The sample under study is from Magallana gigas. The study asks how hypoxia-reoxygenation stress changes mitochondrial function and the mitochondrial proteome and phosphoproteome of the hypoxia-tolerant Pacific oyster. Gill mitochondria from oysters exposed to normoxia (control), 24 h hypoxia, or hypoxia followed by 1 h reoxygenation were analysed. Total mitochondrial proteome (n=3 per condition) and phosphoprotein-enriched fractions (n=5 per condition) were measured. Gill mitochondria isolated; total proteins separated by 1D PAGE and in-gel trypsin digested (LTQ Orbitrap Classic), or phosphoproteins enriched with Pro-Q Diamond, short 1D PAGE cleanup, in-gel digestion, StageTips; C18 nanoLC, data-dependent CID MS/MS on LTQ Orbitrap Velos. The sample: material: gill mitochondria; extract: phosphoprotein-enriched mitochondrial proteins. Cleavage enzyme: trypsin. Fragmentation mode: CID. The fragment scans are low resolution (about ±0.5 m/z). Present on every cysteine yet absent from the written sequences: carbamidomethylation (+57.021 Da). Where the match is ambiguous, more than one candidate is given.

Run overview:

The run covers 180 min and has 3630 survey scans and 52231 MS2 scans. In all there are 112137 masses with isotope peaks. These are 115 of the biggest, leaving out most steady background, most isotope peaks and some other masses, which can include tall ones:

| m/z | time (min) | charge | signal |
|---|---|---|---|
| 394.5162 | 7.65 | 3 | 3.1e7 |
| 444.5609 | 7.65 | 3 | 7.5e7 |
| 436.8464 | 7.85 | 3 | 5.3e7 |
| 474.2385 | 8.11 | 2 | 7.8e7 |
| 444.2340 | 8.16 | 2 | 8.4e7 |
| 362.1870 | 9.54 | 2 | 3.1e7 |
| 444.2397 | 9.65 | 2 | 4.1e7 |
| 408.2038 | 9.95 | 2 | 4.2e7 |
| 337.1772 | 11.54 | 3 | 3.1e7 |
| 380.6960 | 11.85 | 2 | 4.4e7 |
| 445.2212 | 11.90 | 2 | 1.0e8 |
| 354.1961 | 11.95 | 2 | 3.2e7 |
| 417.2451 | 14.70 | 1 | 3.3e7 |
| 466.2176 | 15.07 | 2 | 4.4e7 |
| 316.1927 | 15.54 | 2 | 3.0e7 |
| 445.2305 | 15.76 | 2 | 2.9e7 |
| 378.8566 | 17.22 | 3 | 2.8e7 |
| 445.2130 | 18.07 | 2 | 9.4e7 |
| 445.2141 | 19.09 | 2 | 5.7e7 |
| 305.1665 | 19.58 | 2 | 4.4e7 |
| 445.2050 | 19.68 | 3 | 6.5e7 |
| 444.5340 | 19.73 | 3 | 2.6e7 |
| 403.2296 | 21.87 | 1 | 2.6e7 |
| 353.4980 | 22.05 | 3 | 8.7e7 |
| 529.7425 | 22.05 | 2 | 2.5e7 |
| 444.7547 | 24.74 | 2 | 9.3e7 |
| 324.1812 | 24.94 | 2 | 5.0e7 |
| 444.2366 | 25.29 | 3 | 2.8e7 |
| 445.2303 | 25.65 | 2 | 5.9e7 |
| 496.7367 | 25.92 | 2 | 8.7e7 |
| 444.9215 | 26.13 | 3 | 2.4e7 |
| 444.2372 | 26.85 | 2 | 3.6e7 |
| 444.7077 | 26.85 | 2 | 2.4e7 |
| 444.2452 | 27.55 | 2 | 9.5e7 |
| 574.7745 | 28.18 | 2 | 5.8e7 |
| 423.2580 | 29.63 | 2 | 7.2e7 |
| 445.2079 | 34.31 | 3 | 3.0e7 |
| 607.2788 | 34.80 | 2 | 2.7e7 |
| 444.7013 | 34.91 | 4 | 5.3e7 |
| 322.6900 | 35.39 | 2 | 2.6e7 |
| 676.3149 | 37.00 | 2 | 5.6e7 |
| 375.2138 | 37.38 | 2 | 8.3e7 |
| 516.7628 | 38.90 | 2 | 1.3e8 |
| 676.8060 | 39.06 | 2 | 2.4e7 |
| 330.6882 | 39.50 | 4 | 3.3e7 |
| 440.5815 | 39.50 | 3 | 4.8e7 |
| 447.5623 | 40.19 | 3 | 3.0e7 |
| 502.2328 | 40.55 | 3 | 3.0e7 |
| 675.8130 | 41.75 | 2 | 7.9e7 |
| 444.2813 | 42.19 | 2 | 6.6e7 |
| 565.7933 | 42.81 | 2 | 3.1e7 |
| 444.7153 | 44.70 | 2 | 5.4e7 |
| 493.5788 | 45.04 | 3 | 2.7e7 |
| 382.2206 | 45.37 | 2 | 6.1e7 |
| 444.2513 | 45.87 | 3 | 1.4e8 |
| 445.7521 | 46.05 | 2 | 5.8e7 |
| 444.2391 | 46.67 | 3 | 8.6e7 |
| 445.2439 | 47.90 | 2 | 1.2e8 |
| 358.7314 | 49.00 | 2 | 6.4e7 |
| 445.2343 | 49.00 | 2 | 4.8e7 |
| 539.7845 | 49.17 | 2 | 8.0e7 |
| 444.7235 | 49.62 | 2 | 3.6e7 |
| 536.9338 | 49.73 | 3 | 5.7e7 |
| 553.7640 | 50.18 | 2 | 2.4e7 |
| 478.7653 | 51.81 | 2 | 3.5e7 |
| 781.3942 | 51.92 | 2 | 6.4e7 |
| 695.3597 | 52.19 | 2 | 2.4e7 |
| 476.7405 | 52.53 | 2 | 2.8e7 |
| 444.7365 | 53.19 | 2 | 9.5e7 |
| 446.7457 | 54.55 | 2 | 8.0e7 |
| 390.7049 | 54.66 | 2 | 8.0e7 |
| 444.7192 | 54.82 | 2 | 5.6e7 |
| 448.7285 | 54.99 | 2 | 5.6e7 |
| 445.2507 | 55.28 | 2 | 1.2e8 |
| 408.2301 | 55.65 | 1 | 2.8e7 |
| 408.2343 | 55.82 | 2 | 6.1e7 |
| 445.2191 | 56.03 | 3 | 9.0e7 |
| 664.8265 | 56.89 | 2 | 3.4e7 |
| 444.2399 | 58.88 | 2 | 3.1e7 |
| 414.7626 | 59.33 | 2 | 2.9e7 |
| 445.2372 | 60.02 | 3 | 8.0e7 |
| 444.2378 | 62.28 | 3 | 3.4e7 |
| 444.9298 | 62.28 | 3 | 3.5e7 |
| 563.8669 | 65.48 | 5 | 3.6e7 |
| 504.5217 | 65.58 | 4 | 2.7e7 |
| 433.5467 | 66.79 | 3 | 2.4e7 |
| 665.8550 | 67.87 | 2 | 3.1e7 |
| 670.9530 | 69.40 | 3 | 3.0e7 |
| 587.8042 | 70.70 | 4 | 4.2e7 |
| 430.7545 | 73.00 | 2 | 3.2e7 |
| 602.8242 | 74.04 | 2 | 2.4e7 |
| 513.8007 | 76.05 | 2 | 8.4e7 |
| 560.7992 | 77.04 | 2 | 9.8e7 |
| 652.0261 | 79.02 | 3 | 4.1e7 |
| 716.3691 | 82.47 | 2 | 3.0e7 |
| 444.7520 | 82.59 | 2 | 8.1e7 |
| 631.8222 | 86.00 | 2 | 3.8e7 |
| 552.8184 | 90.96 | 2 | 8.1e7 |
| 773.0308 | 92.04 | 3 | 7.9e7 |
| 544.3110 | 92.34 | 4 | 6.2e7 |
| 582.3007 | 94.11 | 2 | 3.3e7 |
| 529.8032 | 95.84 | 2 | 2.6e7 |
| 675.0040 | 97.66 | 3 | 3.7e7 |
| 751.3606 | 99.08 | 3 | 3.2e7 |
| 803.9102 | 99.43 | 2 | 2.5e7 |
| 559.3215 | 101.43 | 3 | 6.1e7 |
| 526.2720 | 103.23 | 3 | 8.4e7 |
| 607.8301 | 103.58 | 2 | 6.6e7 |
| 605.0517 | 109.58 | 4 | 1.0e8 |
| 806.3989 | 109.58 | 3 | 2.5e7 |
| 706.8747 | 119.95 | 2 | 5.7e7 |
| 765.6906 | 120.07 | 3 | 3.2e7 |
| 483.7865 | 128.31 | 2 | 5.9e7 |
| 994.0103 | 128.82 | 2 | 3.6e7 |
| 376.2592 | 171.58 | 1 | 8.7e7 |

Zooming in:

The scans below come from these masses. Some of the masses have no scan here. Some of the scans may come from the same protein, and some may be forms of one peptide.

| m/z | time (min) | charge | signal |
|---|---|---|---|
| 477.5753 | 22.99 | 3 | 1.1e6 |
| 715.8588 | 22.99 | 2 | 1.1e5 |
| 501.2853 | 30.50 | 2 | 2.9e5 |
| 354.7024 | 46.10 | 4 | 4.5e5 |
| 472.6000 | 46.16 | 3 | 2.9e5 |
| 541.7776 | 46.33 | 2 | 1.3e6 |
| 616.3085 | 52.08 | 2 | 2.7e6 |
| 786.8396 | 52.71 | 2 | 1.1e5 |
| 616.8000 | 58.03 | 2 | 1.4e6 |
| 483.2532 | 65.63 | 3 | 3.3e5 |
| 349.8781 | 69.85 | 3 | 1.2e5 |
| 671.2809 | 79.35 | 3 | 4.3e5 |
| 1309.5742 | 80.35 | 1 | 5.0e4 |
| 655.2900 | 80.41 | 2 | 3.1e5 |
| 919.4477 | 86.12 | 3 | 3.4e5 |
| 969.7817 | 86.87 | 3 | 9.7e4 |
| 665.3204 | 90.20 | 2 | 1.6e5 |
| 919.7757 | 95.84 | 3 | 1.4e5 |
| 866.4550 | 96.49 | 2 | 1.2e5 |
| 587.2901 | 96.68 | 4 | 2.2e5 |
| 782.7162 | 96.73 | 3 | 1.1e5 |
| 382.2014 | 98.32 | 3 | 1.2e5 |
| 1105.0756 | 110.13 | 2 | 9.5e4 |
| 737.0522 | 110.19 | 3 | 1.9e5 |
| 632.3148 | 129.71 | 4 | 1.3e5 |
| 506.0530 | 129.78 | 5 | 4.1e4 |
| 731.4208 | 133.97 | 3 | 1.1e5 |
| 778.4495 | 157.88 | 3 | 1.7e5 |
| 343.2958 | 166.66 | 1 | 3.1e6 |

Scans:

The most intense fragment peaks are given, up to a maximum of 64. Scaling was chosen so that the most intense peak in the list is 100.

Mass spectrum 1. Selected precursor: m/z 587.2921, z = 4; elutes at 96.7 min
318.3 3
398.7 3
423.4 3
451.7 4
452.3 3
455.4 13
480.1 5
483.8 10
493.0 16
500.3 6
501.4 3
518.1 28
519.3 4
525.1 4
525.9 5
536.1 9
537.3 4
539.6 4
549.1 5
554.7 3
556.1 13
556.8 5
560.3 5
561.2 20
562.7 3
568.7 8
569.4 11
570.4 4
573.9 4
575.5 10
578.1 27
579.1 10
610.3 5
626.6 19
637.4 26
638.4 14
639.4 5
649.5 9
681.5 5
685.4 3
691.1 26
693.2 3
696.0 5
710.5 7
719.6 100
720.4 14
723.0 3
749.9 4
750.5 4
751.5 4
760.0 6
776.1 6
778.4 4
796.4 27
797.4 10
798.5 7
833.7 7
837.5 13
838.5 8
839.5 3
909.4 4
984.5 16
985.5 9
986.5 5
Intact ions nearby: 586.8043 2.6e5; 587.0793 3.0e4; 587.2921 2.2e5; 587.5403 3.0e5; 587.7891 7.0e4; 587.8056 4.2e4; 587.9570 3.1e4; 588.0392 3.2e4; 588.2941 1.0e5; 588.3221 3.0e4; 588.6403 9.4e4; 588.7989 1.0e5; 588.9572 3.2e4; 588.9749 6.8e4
Candidate sequences:
1. HTIEEADIGEDSFPHVPIPSR (0.99)
Ions assigned:
455.4: b8++ or y4-NH3
483.8: b9++
556.1: y15+++
569.4: y5
570.4: y5 iso1
610.3: b5
626.6: y11++
649.5: b12++
681.5: b6
691.1: y12++
719.6: y13++
723.0: b13++
776.1: y14++
796.4: b7
797.4: b7 iso1
909.4: b8

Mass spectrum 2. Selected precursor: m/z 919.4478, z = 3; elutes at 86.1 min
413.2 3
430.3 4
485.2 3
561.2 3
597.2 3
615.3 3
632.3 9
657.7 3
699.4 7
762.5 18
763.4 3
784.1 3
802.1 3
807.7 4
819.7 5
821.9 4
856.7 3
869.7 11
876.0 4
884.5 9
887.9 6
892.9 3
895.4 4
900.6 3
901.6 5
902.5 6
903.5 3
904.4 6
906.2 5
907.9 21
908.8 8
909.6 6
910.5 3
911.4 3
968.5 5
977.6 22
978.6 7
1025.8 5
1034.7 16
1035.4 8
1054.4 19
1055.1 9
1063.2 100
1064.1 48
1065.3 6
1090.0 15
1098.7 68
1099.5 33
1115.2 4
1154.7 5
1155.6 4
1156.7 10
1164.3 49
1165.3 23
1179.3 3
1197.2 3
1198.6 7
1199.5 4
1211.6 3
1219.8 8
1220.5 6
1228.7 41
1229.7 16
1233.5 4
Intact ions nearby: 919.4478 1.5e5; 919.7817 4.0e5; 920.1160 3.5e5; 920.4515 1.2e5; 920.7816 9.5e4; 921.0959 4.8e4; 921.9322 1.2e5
Candidate sequences:
1. NGEEMAGNTDTLPIDTSTPIPETKPK (0.99)
Ions assigned:
430.3: b4
561.2: b5
632.3: b6
699.4: y6
762.5: y14++
869.7: y16++
904.4: b9
977.6: y18++
1034.7: y19++
1054.4: y20-H2O++ or y20-NH3++
1063.2: y20++
1090.0: y21-NH3++ or y21-H2O++
1098.7: y21++
1164.3: y22++
1198.6: y11
1199.5: y11 iso1
1219.8: y23-H2O++
1228.7: y23++
1233.5: b12

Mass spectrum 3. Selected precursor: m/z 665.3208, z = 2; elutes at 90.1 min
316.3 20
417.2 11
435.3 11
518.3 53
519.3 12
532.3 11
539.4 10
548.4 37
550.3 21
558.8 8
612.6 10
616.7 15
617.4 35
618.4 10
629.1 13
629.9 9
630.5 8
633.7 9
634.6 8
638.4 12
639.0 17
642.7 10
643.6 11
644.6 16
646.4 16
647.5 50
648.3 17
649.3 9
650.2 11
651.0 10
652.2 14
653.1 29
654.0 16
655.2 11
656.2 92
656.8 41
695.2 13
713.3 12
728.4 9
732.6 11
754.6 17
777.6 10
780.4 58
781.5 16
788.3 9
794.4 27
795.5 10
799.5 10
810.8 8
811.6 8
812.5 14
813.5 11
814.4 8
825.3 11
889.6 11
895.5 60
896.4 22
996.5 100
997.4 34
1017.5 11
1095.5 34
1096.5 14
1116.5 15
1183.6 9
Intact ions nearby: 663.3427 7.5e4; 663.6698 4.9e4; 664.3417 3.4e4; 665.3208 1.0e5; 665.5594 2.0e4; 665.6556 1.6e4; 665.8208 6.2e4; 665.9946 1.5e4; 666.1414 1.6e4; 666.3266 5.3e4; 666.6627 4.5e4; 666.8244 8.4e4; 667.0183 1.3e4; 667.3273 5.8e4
Candidate sequences:
1. FSVTDYVNQEK (0.99)
Ions assigned:
316.3: b3-H2O
417.2: b4-H2O
435.3: b4
518.3: y4
519.3: y4 iso1
532.3: b5-H2O
548.4: y9++
550.3: b5
617.4: y5
618.4: y5 iso1
656.2: parent-H2O++
695.2: b6-H2O
713.3: b6
780.4: y6
781.5: y6 iso1
794.4: b7-H2O
795.5: b7-H2O iso1
812.5: b7
895.5: y7
896.4: y7 iso1
996.5: y8
997.4: y8 iso1
1095.5: y9
1096.5: y9 iso1
1183.6: b10

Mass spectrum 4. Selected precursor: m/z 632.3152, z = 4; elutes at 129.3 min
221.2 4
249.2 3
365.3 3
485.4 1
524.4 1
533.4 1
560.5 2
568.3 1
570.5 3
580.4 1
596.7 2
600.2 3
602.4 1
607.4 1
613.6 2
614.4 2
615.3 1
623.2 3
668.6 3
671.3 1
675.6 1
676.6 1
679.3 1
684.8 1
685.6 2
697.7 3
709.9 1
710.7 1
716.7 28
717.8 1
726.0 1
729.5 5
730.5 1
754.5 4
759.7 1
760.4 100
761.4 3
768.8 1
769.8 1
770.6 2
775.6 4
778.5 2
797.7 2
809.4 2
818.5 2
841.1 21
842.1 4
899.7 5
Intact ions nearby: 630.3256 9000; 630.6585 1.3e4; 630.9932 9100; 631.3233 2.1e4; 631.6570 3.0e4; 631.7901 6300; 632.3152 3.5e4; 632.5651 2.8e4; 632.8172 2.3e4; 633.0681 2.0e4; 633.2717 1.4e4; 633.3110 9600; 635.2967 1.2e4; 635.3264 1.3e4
Candidate sequences:
1. TFMGSVSDYIVHHSHVPVVVCR (0.99)
Ions assigned:
221.2: a2
249.2: b2
365.3: y6++
614.4: y5-H2O
615.3: y5-H2O iso1
623.2: b6
668.6: y17+++
697.7: y18+++
716.7: y19+++
729.5: y6
730.5: y6 iso1
760.4: y20+++
809.4: y21+++
841.1: b15-H2O++
899.7: b16++

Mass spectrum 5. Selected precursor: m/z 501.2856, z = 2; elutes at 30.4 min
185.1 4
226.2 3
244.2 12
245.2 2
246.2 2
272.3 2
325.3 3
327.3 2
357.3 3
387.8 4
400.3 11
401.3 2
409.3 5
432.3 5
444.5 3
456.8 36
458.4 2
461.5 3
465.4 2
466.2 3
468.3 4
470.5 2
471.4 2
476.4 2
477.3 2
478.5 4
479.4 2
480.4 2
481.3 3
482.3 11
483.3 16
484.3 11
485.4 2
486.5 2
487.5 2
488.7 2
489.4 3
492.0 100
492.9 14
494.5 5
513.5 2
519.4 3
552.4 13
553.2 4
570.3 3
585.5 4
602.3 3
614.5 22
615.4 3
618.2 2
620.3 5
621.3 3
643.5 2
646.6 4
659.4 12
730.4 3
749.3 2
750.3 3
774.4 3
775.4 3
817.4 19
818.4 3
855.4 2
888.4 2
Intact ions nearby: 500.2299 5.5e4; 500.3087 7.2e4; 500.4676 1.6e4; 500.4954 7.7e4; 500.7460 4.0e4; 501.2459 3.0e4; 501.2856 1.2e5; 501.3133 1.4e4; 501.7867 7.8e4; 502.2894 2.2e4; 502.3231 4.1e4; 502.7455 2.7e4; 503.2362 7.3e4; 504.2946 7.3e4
Candidate sequences:
1. LASAGVAGEVK (0.99)
Ions assigned:
185.1: b2
244.2: a3
246.2: y2
272.3: b3
400.3: b5 or y9-H2O++
409.3: y9++
432.3: y4
481.3: b6-H2O
492.0: parent-H2O++
552.4: b7-H2O
570.3: b7
602.3: y6
659.4: y7
730.4: y8
817.4: y9
818.4: y9 iso1
855.4: b10

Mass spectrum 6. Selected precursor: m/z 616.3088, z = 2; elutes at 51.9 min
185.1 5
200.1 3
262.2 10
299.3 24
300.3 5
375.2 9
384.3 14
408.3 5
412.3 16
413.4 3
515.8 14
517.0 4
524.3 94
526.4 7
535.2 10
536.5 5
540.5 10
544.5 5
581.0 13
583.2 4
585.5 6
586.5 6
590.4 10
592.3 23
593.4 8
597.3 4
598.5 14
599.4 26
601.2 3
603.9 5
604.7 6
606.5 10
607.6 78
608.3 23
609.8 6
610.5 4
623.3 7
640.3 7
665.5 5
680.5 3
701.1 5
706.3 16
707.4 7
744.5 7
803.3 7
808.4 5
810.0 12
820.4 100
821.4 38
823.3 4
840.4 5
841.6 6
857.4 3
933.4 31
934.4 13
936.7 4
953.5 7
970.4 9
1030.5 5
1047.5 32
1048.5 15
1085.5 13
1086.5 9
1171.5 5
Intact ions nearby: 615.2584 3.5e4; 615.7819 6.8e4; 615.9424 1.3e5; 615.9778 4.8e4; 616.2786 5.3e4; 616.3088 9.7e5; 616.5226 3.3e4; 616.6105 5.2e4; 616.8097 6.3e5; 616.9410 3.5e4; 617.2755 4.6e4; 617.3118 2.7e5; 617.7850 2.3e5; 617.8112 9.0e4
Candidate sequences:
1. ALNINNGCLDK (0.99)
Ions assigned:
185.1: b2
262.2: y2
299.3: b3
375.2: y3
384.3: a4
412.3: b4
413.4: b4 iso1
524.3: y9++
526.4: b5
535.2: y4
581.0: y10++
592.3: y5
593.4: y5 iso1
607.6: parent-H2O++
623.3: b6-NH3
640.3: b6
680.5: b7-NH3
706.3: y6
707.4: y6 iso1
803.3: y7-NH3
820.4: y7
821.4: y7 iso1
840.4: b8-NH3
857.4: b8
933.4: y8
934.4: y8 iso1
953.5: b9-NH3
970.4: b9
1030.5: y9-NH3
1047.5: y9
1048.5: y9 iso1
1085.5: b10
1086.5: b10 iso1

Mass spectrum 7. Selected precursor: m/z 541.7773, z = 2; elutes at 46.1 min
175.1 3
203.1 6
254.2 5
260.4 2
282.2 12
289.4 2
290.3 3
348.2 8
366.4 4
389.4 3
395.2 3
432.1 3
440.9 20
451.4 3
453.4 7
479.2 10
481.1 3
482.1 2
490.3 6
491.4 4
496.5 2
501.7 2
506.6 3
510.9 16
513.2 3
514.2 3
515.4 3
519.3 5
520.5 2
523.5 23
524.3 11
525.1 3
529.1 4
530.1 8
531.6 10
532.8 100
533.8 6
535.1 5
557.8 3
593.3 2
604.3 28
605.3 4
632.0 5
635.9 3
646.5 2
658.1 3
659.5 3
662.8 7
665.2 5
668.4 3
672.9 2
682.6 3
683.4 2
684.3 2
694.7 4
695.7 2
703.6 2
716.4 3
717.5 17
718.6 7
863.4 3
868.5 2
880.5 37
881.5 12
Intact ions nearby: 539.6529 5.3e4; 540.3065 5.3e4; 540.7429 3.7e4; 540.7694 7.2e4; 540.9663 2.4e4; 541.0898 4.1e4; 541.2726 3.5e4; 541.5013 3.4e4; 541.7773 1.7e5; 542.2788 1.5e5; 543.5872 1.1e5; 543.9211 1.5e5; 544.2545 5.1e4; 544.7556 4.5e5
Candidate sequences:
1. TTYLNTVDR (0.99)
Ions assigned:
203.1: b2
290.3: y2
348.2: b3-H2O
389.4: y3
440.9: y7++
479.2: b4
490.3: y4
532.8: parent-H2O++
593.3: b5
604.3: y5
605.3: y5 iso1
717.5: y6
718.6: y6 iso1
863.4: y7-NH3
880.5: y7
881.5: y7 iso1

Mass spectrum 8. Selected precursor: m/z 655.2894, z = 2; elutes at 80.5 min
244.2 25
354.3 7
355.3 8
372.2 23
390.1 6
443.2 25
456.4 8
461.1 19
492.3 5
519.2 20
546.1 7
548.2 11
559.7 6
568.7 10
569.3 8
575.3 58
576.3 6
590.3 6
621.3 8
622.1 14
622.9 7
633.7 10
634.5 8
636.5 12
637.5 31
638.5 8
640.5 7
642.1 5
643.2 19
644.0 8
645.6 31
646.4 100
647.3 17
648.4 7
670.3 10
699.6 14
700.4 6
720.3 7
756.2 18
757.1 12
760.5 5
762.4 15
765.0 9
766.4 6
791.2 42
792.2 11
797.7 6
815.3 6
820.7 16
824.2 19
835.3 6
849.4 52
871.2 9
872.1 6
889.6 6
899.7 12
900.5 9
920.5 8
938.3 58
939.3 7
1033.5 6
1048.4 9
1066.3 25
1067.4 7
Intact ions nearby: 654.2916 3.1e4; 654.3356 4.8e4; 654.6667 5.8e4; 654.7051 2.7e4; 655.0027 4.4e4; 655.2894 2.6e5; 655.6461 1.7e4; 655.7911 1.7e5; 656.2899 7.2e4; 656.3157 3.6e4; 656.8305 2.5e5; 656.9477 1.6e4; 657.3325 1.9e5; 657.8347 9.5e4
Candidate sequences:
1. [Acetyl]-MDTASDGAFQPK (0.99)
Ions assigned:
244.2: y2
372.2: y3
390.1: b3
443.2: b4-H2O
461.1: b4
519.2: y4
548.2: b5
559.7: y11-H2O++
568.7: y11++
590.3: y5
646.4: parent-H2O++
647.3: y6
648.4: y6 iso1
720.3: b7
762.4: y7
791.2: b8
792.2: b8 iso1
849.4: y8
920.5: y9
938.3: b9
939.3: b9 iso1
1048.4: b10-H2O
1066.3: b10
1067.4: b10 iso1

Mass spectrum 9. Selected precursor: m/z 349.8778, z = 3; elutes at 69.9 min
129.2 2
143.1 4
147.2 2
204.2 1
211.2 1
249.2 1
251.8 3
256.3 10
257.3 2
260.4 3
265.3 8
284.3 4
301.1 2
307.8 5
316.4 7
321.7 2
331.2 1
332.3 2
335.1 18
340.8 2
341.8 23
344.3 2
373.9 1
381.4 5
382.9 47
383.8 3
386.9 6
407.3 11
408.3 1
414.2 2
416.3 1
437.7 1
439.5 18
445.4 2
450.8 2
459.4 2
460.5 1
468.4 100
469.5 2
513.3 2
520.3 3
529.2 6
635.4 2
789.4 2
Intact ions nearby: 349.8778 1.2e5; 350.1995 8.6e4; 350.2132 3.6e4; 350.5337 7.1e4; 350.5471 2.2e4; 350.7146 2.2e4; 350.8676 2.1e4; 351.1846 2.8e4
Candidate sequences:
1. EKLAALFGAK (0.35)
2. KQNRLM[Oxidation]IK at M+1 (0.30)
More than one sequence is compatible with the scan.
Ions assigned for the leading candidate:
513.3: b5

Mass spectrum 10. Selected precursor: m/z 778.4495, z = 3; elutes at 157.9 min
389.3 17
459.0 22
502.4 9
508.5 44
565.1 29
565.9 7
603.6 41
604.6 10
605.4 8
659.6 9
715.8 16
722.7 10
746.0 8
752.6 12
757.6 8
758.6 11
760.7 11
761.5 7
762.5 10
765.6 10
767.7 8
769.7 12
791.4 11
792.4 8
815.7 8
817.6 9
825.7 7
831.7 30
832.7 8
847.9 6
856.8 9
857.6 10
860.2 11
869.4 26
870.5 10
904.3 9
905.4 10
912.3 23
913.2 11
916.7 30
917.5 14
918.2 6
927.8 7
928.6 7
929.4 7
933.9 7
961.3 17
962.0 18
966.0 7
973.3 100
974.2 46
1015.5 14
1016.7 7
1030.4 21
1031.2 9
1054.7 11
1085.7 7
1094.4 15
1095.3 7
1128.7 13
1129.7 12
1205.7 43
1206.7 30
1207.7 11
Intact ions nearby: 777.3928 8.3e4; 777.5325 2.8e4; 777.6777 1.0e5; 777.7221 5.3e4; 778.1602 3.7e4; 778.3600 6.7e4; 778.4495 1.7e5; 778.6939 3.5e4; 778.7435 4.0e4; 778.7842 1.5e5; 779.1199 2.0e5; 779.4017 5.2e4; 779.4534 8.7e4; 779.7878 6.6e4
Candidate sequences:
1. IHLLDPQVVIPAFQFLLNQK (0.99)
Ions assigned:
389.3: y3
459.0: b8++
502.4: y4
508.5: b9++
565.1: b10++
603.6: y10++
722.7: b13++
762.5: y6
817.6: b7
860.2: b15++
916.7: b16++ or b8
929.4: y16++
973.3: b17++
1015.5: b9
1016.7: b9 iso1
1030.4: b18++
1094.4: b19++
1128.7: b10
1205.7: y10
1206.7: y10 iso1

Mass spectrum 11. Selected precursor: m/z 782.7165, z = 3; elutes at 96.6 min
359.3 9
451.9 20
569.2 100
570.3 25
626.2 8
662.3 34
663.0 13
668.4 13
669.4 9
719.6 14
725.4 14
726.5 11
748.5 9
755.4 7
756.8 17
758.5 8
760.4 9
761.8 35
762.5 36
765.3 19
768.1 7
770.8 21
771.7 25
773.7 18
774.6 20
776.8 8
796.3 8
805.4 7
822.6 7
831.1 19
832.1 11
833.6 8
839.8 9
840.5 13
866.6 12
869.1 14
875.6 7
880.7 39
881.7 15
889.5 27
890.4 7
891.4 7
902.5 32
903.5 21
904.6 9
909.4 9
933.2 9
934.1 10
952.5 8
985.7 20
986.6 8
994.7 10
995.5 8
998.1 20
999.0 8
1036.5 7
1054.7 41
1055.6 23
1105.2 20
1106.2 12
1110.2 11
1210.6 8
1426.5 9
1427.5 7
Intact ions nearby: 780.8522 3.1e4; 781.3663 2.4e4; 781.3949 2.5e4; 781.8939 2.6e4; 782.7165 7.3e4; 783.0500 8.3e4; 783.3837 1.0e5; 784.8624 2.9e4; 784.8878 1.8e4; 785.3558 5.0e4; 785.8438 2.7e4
Same neutral mass as scan 1, in a different charge state and at about the same time. The peaks in common include that scan's b7, b8, y5, y11++ and y13++.
Candidate sequences:
1. HTIEEADIGEDSFPHVPIPSR (0.99)
Ions assigned:
359.3: y3
451.9: y8++
569.2: y5
570.3: y5 iso1
626.2: y11++
668.4: y6
719.6: y13++
762.5: b14-H2O++
771.7: b14++
776.8: parent-H2O+++
796.3: b7
805.4: y7
831.1: b15-H2O++
833.6: y15++
839.8: b15++
869.1: y16++
880.7: b16-H2O++
889.5: b16++
902.5: y8
903.5: y8 iso1
909.4: b8
985.7: b18-H2O++
994.7: b18++
998.1: y18++
1054.7: y19++
1105.2: y20++
1210.6: b11

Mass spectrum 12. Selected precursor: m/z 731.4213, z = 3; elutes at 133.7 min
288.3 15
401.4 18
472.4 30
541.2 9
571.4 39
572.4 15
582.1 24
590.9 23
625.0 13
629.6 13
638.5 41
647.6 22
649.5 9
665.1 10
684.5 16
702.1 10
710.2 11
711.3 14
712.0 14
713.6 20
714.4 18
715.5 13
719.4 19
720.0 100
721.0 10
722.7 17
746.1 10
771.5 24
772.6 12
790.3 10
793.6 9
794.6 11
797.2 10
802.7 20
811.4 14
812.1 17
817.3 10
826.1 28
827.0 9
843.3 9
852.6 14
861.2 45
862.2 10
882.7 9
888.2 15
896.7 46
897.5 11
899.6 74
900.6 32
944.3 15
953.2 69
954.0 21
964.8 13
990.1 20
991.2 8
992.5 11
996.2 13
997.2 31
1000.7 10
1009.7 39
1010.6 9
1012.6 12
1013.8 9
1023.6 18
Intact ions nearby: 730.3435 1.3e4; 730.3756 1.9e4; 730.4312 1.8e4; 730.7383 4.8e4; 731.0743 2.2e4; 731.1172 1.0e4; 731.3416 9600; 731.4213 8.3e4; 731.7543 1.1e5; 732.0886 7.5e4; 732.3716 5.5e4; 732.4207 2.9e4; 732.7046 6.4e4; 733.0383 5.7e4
Candidate sequences:
1. QYKPVVYSNTIQSLVAIIR (0.99)
Ions assigned:
288.3: y2
401.4: y3
472.4: y4
571.4: y5
572.4: y5 iso1
590.9: b10++
638.5: b11-H2O++
647.6: b11++
684.5: y6
771.5: y7
772.6: y7 iso1
811.4: b14++
861.2: b15++
896.7: b16++
899.6: y8
900.6: y8 iso1
953.2: b17++
1000.7: b18-H2O++
1009.7: b18++
1012.6: y9
1013.8: y9 iso1

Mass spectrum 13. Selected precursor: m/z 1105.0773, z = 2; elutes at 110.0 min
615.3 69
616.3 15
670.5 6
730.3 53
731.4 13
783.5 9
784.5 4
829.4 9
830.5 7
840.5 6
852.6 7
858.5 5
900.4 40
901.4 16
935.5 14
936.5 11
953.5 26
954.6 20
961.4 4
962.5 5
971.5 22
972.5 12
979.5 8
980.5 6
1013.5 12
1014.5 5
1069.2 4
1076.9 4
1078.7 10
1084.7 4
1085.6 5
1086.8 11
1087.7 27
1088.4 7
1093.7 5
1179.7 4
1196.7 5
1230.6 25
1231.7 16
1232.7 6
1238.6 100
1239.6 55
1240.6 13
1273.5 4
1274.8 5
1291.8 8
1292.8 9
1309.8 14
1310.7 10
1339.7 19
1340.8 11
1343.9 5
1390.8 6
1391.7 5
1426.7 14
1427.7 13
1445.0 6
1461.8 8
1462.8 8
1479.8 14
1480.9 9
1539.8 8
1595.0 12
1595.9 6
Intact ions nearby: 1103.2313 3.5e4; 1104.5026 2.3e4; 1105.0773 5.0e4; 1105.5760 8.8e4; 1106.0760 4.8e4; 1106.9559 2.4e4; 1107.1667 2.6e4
Candidate sequences:
1. ILISDQLSTPGAIAVDPNNDR (0.99)
Ions assigned:
615.3: y5
616.3: y5 iso1
730.3: y6
731.4: y6 iso1
783.5: b7
784.5: b7 iso1
829.4: y7
852.6: b8-H2O
900.4: y8
901.4: y8 iso1
935.5: y18++
953.5: b9-H2O
971.5: b9
972.5: b9 iso1
1013.5: y9
1014.5: y9 iso1
1084.7: y10
1179.7: b12-NH3
1196.7: b12
1238.6: y12
1239.6: y12 iso1
1291.8: b13-H2O
1292.8: b13-NH3
1309.8: b13
1310.7: b13 iso1
1339.7: y13
1340.8: y13 iso1
1426.7: y14
1427.7: y14 iso1
1461.8: b15-H2O
1479.8: b15
1480.9: b15 iso1
1539.8: y15
1595.0: b16
1595.9: b16 iso1

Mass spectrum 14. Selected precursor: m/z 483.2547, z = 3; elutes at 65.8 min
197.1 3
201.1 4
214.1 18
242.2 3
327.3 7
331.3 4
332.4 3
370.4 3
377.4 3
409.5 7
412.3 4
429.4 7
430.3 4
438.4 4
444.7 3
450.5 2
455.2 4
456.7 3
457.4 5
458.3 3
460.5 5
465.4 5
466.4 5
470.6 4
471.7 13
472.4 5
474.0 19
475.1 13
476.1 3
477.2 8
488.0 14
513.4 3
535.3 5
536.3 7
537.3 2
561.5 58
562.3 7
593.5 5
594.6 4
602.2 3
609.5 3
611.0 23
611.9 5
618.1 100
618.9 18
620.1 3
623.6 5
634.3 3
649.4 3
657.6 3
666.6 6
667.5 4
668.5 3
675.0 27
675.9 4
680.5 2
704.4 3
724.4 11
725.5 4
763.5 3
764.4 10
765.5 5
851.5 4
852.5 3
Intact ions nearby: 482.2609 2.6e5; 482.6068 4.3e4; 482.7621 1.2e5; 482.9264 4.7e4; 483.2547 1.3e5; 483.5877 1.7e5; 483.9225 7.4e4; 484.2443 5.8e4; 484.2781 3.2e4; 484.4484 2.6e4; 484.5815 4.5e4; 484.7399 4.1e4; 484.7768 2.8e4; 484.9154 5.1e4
Candidate sequences:
1. VNLFRPTENMAR (0.99)
Ions assigned:
214.1: b2
327.3: b3
474.0: b4 or y4-NH3
477.2: parent-H2O+++
488.0: y8++
561.5: y9++
618.1: y10++
675.0: y11++

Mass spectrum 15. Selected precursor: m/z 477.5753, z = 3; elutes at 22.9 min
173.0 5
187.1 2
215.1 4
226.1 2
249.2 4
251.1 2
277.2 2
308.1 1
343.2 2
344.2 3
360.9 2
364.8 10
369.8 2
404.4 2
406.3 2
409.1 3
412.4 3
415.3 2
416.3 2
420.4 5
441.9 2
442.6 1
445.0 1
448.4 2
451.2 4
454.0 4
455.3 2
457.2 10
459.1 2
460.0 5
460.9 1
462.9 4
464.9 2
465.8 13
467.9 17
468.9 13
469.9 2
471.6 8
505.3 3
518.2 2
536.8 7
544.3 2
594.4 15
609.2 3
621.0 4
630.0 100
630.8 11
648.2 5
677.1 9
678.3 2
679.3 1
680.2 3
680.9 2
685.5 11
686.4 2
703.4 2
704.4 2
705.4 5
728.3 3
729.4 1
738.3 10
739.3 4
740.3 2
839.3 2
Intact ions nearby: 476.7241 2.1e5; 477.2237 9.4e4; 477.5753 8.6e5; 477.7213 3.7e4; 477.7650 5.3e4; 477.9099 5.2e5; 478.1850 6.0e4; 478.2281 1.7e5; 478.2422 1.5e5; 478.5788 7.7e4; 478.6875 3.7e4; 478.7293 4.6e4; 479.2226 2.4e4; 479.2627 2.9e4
Candidate sequences:
1. ATADDKTPLDQQK (0.99)
Ions assigned:
173.0: b2
364.8: y6++
457.2: b9++
471.6: parent-H2O+++
518.2: y4
536.8: y9++
594.4: y10++
630.0: y11++
728.3: y6
729.4: y6 iso1

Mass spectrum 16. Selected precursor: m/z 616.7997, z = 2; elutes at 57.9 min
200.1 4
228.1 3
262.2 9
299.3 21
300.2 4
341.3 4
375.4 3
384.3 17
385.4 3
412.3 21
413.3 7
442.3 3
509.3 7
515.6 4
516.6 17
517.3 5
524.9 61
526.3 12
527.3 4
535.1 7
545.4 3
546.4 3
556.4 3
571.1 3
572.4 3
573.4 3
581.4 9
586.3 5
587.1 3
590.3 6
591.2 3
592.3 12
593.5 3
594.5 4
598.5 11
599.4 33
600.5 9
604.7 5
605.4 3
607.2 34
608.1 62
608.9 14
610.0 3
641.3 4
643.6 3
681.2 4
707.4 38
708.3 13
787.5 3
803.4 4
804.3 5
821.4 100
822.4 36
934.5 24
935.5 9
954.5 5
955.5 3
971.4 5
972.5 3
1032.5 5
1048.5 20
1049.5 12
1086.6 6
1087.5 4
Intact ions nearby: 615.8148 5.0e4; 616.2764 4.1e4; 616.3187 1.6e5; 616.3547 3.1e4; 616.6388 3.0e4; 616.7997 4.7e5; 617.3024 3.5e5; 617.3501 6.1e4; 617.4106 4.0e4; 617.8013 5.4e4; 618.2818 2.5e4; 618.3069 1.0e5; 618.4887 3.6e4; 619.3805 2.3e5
Against scan 6, the neutral mass is about 0.98 Da heavier. Shared peaks include that scan's b3, b4, b5, y2, y3, y5 and y10++.
Candidate sequences:
1. ALNINN[Deamidated]GCLDK (0.98)
Ions assigned:
262.2: y2
299.3: b3
375.4: y3
384.3: a4
412.3: b4
413.3: b4 iso1
509.3: b5-NH3
524.9: y9++
526.3: b5
527.3: b5 iso1
581.4: y10++
592.3: y5
593.5: y5 iso1
608.1: parent-H2O++
641.3: b6
707.4: y6
708.3: y6 iso1
803.4: y7-H2O
804.3: y7-NH3
821.4: y7
822.4: y7 iso1
934.5: y8
935.5: y8 iso1
954.5: b9-NH3
955.5: b9-NH3 iso1
971.4: b9
972.5: b9 iso1
1048.5: y9
1049.5: y9 iso1
1086.6: b10
1087.5: b10 iso1

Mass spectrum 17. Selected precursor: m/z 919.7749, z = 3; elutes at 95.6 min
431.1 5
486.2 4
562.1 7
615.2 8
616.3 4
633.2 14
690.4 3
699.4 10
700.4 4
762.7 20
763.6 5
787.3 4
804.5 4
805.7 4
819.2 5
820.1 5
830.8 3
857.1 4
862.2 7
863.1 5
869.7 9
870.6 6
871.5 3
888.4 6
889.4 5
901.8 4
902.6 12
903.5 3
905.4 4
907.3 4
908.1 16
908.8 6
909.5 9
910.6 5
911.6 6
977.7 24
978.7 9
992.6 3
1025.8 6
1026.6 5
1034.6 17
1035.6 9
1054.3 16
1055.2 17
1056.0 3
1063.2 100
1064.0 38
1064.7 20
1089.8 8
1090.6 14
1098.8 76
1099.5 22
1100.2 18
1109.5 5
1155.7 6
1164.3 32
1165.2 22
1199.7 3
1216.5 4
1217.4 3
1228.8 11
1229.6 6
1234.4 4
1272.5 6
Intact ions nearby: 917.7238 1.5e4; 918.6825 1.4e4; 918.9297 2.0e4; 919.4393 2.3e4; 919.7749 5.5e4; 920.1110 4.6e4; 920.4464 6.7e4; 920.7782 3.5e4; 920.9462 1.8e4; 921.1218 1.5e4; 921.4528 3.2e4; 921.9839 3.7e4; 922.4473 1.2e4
Compared with scan 2, this peptide measures about 0.98 Da heavier. Recurring here: that scan's y14++, y16++, y18++, y19++, y20++, y21++, y22++ and y23++.
Candidate sequences:
1. N[Deamidated]GEEMAGNTDTLPIDTSTPIPETKPK (0.85)
Ions assigned:
431.1: b4
562.1: b5
615.2: b6-H2O
633.2: b6
699.4: y6
700.4: y6 iso1
762.7: y14++
787.3: b8-NH3
804.5: b8
819.2: y15++
830.8: b16++
869.7: y16++
888.4: b9-NH3
905.4: b9
909.5: y8
910.6: y8 iso1
977.7: y18++
992.6: y9-H2O
1034.6: y19++
1063.2: y20++
1089.8: y21-H2O++
1098.8: y21++
1164.3: y22++
1216.5: b12-H2O
1228.8: y23++
1234.4: b12

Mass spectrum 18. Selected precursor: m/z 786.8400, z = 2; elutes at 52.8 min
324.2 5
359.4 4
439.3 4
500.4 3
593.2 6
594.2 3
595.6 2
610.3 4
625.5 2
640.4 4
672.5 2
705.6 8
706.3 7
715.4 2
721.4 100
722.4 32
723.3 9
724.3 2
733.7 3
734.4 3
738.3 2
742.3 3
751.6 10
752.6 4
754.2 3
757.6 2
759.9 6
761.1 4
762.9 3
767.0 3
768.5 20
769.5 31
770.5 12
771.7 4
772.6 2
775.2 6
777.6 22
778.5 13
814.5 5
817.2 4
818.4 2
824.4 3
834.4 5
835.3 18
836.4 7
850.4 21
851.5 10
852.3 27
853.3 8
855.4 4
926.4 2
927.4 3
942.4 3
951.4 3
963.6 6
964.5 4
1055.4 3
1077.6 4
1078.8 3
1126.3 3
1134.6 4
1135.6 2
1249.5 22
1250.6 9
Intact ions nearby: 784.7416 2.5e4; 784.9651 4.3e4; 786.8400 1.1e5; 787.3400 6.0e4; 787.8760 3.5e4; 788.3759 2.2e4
Candidate sequences:
1. YCN[Deamidated]GNLEPGQTYR (0.75)
2. YCNGN[Deamidated]LEPGQTYR (0.15)
These differ only in where the modification sits.
Ions assigned for the leading candidate:
324.2: b2
439.3: y3
593.2: b5-NH3
594.2: b5-NH3 iso1
610.3: b5
705.6: y12++
721.4: y6
722.4: y6 iso1
723.3: b6
724.3: b6 iso1
777.6: parent-H2O++
834.4: b7-H2O
835.3: b7-NH3
836.4: b7-NH3 iso1
850.4: y7
851.5: y7 iso1
852.3: b7
853.3: b7 iso1
963.6: y8
964.5: y8 iso1
1077.6: y9
1078.8: y9 iso1
1249.5: y11
1250.6: y11 iso1

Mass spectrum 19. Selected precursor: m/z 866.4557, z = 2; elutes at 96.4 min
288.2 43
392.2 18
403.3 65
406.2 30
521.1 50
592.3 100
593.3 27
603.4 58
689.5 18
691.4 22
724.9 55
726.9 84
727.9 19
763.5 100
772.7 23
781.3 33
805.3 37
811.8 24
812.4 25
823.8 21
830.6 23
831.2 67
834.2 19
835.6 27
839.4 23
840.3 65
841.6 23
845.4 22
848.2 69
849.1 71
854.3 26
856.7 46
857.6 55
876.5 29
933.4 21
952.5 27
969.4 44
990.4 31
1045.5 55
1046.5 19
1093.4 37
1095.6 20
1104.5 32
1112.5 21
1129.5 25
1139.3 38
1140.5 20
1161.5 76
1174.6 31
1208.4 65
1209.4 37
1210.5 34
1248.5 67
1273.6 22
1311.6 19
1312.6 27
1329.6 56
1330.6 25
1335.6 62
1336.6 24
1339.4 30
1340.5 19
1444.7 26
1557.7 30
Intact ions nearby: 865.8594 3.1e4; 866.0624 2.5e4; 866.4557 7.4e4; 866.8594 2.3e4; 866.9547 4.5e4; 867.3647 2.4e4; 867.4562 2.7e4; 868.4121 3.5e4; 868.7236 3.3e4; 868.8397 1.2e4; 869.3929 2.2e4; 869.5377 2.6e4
Candidate sequences:
1. GIILSSGNNLCTVDIR (0.99)
Ions assigned:
288.2: y2
403.3: y3
603.4: y5
724.9: y13++
763.5: y6
781.3: y14++
839.4: b9-NH3
857.6: parent-H2O++
876.5: y7
952.5: b10-NH3
969.4: b10
990.4: y8
1104.5: y9
1112.5: b11-NH3
1129.5: b11
1161.5: y10
1248.5: y11
1311.6: b13-H2O
1312.6: b13-NH3
1329.6: b13
1330.6: b13 iso1
1335.6: y12
1336.6: y12 iso1
1444.7: b14
1557.7: b15

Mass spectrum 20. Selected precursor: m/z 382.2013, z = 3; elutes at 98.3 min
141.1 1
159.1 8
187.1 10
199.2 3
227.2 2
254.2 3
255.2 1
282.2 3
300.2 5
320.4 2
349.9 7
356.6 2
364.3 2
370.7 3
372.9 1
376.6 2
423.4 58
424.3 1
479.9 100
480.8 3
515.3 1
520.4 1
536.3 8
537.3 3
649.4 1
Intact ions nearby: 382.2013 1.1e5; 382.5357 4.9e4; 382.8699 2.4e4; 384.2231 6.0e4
Candidate sequences:
1. DALFWSHLR (0.99)
Ions assigned:
187.1: b2
282.2: b3-H2O
300.2: b3
320.4: y7+++
349.9: y5++
423.4: y6++
479.9: y7++

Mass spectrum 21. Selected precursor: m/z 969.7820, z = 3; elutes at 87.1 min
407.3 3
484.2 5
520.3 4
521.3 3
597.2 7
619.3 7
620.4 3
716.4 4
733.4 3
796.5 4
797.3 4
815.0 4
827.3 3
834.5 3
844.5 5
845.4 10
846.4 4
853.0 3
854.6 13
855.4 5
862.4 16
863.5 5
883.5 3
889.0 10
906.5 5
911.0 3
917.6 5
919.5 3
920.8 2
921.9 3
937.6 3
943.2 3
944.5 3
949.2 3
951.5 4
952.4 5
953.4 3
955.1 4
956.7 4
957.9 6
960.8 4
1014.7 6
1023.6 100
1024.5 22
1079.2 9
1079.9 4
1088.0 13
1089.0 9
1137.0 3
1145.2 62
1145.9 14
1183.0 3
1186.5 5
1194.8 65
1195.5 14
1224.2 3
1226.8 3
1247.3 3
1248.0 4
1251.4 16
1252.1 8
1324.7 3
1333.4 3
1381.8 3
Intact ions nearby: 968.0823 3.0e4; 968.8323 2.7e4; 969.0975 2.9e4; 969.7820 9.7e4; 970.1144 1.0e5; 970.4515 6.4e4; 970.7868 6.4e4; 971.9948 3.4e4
Candidate sequences:
1. SGVYIVNEPQLPDDTAEEEEDSKTGGK (0.90)
Ions assigned:
407.3: b4
520.3: b5
619.3: b6
620.4: b6 iso1
716.4: b7-NH3
733.4: b7
815.0: b15++
845.4: b8-NH3 or y16-H2O++
854.6: y16++
862.4: b8
863.5: b8 iso1
889.0: y24+++
911.0: y17++
1023.6: y19++
1079.2: y20-H2O++ or y10
1088.0: y20++
1145.2: y21++
1194.8: y22++
1251.4: y23++

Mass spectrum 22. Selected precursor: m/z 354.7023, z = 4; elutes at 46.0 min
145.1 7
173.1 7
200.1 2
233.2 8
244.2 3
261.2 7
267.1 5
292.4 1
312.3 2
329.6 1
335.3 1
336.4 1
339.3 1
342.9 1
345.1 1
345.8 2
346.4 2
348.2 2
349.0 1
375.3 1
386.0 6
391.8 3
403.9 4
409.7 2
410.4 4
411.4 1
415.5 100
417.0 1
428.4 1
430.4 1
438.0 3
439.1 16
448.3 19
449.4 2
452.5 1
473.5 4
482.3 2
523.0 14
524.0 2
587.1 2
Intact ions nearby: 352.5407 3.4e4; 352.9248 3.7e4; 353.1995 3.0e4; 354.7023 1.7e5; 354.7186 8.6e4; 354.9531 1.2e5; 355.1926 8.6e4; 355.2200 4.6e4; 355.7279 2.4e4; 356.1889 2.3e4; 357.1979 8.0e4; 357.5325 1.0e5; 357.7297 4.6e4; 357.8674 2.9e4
Candidate sequences:
1. TAAQVAHAALGLHR (0.99)
Ions assigned:
145.1: a2
173.1: b2
244.2: b3
415.5: y12+++
438.0: y8++
439.1: y13+++
473.5: y9++
523.0: y10++

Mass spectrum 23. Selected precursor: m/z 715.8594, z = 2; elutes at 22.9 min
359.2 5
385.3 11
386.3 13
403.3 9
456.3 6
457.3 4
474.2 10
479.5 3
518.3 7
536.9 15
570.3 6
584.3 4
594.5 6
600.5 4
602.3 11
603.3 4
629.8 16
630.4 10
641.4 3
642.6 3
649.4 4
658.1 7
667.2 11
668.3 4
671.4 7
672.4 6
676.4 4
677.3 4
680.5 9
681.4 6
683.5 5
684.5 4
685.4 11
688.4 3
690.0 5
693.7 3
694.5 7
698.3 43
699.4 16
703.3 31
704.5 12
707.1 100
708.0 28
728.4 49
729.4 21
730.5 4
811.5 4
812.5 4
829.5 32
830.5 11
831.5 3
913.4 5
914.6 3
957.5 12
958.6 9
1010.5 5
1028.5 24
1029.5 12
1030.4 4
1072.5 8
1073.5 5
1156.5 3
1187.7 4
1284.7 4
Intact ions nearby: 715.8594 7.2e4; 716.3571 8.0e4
Same neutral mass as scan 15, at another charge and at about the same time. Shared peaks include scan 15's y4, y6, y9++, y10++ and y11++.
Candidate sequences:
1. ATADDKTPLDQQK (0.99)
Ions assigned:
359.2: b4
385.3: y3-H2O
386.3: y3-NH3
403.3: y3
456.3: b5-H2O
474.2: b5
479.5: y8++
518.3: y4
536.9: y9++
584.3: b6-H2O
594.5: y10++
602.3: b6
603.3: b6 iso1
629.8: y11++
680.5: y12++
685.4: b7-H2O
703.3: b7
704.5: b7 iso1
707.1: parent-H2O++
728.4: y6
729.4: y6 iso1
811.5: y7-H2O
829.5: y7
830.5: y7 iso1
913.4: b9
914.6: b9 iso1
957.5: y8
958.6: y8 iso1
1010.5: b10-H2O
1028.5: b10
1029.5: b10 iso1
1072.5: y9
1073.5: y9 iso1
1156.5: b11
1187.7: y10
1284.7: b12

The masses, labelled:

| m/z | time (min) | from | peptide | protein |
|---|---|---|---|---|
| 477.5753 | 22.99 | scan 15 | ATADDKTPLDQQK | Otopetrin-1 (K1PH08) |
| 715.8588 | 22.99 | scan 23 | ATADDKTPLDQQK | Otopetrin-1 (K1PH08) |
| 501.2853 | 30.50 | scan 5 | LASAGVAGEVK | UspA domain-containing protein (A0A8W8LZL7) |
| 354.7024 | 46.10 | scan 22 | TAAQVAHAALGLHR | peptidyl-tRNA hydrolase (K1QII7) |
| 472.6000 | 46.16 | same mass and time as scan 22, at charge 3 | TAAQVAHAALGLHR | peptidyl-tRNA hydrolase (K1QII7) |
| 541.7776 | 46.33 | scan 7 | TTYLNTVDR | Secreted protein (A0A8W8LQX9) |
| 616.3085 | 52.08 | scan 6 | ALNINNGCLDK | Tetraspanin (A0A8W8NIE7) |
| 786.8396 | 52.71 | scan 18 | YCN[Deamidated]GNLEPGQTYR (site uncertain) | Protein-tyrosine-phosphatase (A0A8W8J3A0) |
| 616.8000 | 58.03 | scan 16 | ALNINN[Deamidated]GCLDK | Tetraspanin (A0A8W8NIE7) |
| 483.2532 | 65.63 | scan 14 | VNLFRPTENMAR | Branched-chain-amino-acid aminotransferase (A0A8W8N8Y6) |
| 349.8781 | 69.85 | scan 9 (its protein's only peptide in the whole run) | EKLAALFGAK (only a guess) | non-specific serine/threonine protein kinase (A0A8W8HQ03), if the peptide is right (rests on one peptide) |
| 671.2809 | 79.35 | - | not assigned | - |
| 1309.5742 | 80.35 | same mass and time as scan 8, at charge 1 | [Acetyl]-MDTASDGAFQPK | peptidyl-tRNA hydrolase (K1QII7) |
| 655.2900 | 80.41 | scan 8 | [Acetyl]-MDTASDGAFQPK | peptidyl-tRNA hydrolase (K1QII7) |
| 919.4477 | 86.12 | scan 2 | NGEEMAGNTDTLPIDTSTPIPETKPK | Otopetrin-1 (K1PH08) |
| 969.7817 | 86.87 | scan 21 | SGVYIVNEPQLPDDTAEEEEDSKTGGK | Otopetrin-1 (K1PH08) |
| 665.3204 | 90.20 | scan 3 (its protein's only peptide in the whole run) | FSVTDYVNQEK | small monomeric GTPase (A0A8W8LF53) (rests on one peptide) |
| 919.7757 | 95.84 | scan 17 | N[Deamidated]GEEMAGNTDTLPIDTSTPIPETKPK | Otopetrin-1 (K1PH08) |
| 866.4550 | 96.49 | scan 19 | GIILSSGNNLCTVDIR | EGF-like domain-containing protein (A0A8W8KVB9) |
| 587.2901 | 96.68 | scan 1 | HTIEEADIGEDSFPHVPIPSR | Acetyl-coenzyme A transporter 1 (A0A8W8KEW6) |
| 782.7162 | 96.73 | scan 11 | HTIEEADIGEDSFPHVPIPSR | Acetyl-coenzyme A transporter 1 (A0A8W8KEW6) |
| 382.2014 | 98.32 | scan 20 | DALFWSHLR | Collagen type IV alpha-3-binding protein (K1RCW2) |
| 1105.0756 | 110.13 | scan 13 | ILISDQLSTPGAIAVDPNNDR | EGF-like domain-containing protein (A0A8W8KVB9) |
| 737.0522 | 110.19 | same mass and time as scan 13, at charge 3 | ILISDQLSTPGAIAVDPNNDR | EGF-like domain-containing protein (A0A8W8KVB9) |
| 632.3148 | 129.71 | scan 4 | TFMGSVSDYIVHHSHVPVVVCR | UspA domain-containing protein (A0A8W8LZL7) |
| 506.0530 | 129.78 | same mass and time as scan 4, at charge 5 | TFMGSVSDYIVHHSHVPVVVCR | UspA domain-containing protein (A0A8W8LZL7) |
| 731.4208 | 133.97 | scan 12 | QYKPVVYSNTIQSLVAIIR | Guanine nucleotide-binding protein G(O) subunit alpha (K1R2S6) |
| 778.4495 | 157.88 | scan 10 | IHLLDPQVVIPAFQFLLNQK | Uncharacterized protein (A0A8W8N9J5) |
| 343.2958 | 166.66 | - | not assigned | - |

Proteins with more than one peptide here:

- Scans 2, 15, 17, 21 and 23: 3 peptides of Otopetrin-1 (CGI_10013618, K1PH08, Magallana gigas). These scans cover residues 5-31, 48-73 and 183-195 of its 634 residues.
- Scans 4 and 5: 2 peptides of UspA domain-containing protein (A0A8W8LZL7, Magallana gigas). These scans cover residues 82-92 and 127-148 of its 160 residues.
- Scans 8 and 22: 2 peptides of peptidyl-tRNA hydrolase (CGI_10003857, K1QII7, Magallana gigas). These scans cover residues 1-12 and 102-115 of its 201 residues.
- Scans 13 and 19: 2 peptides of EGF-like domain-containing protein (A0A8W8KVB9, Magallana gigas). These scans cover residues 148-168 and 348-363 of its 1201 residues.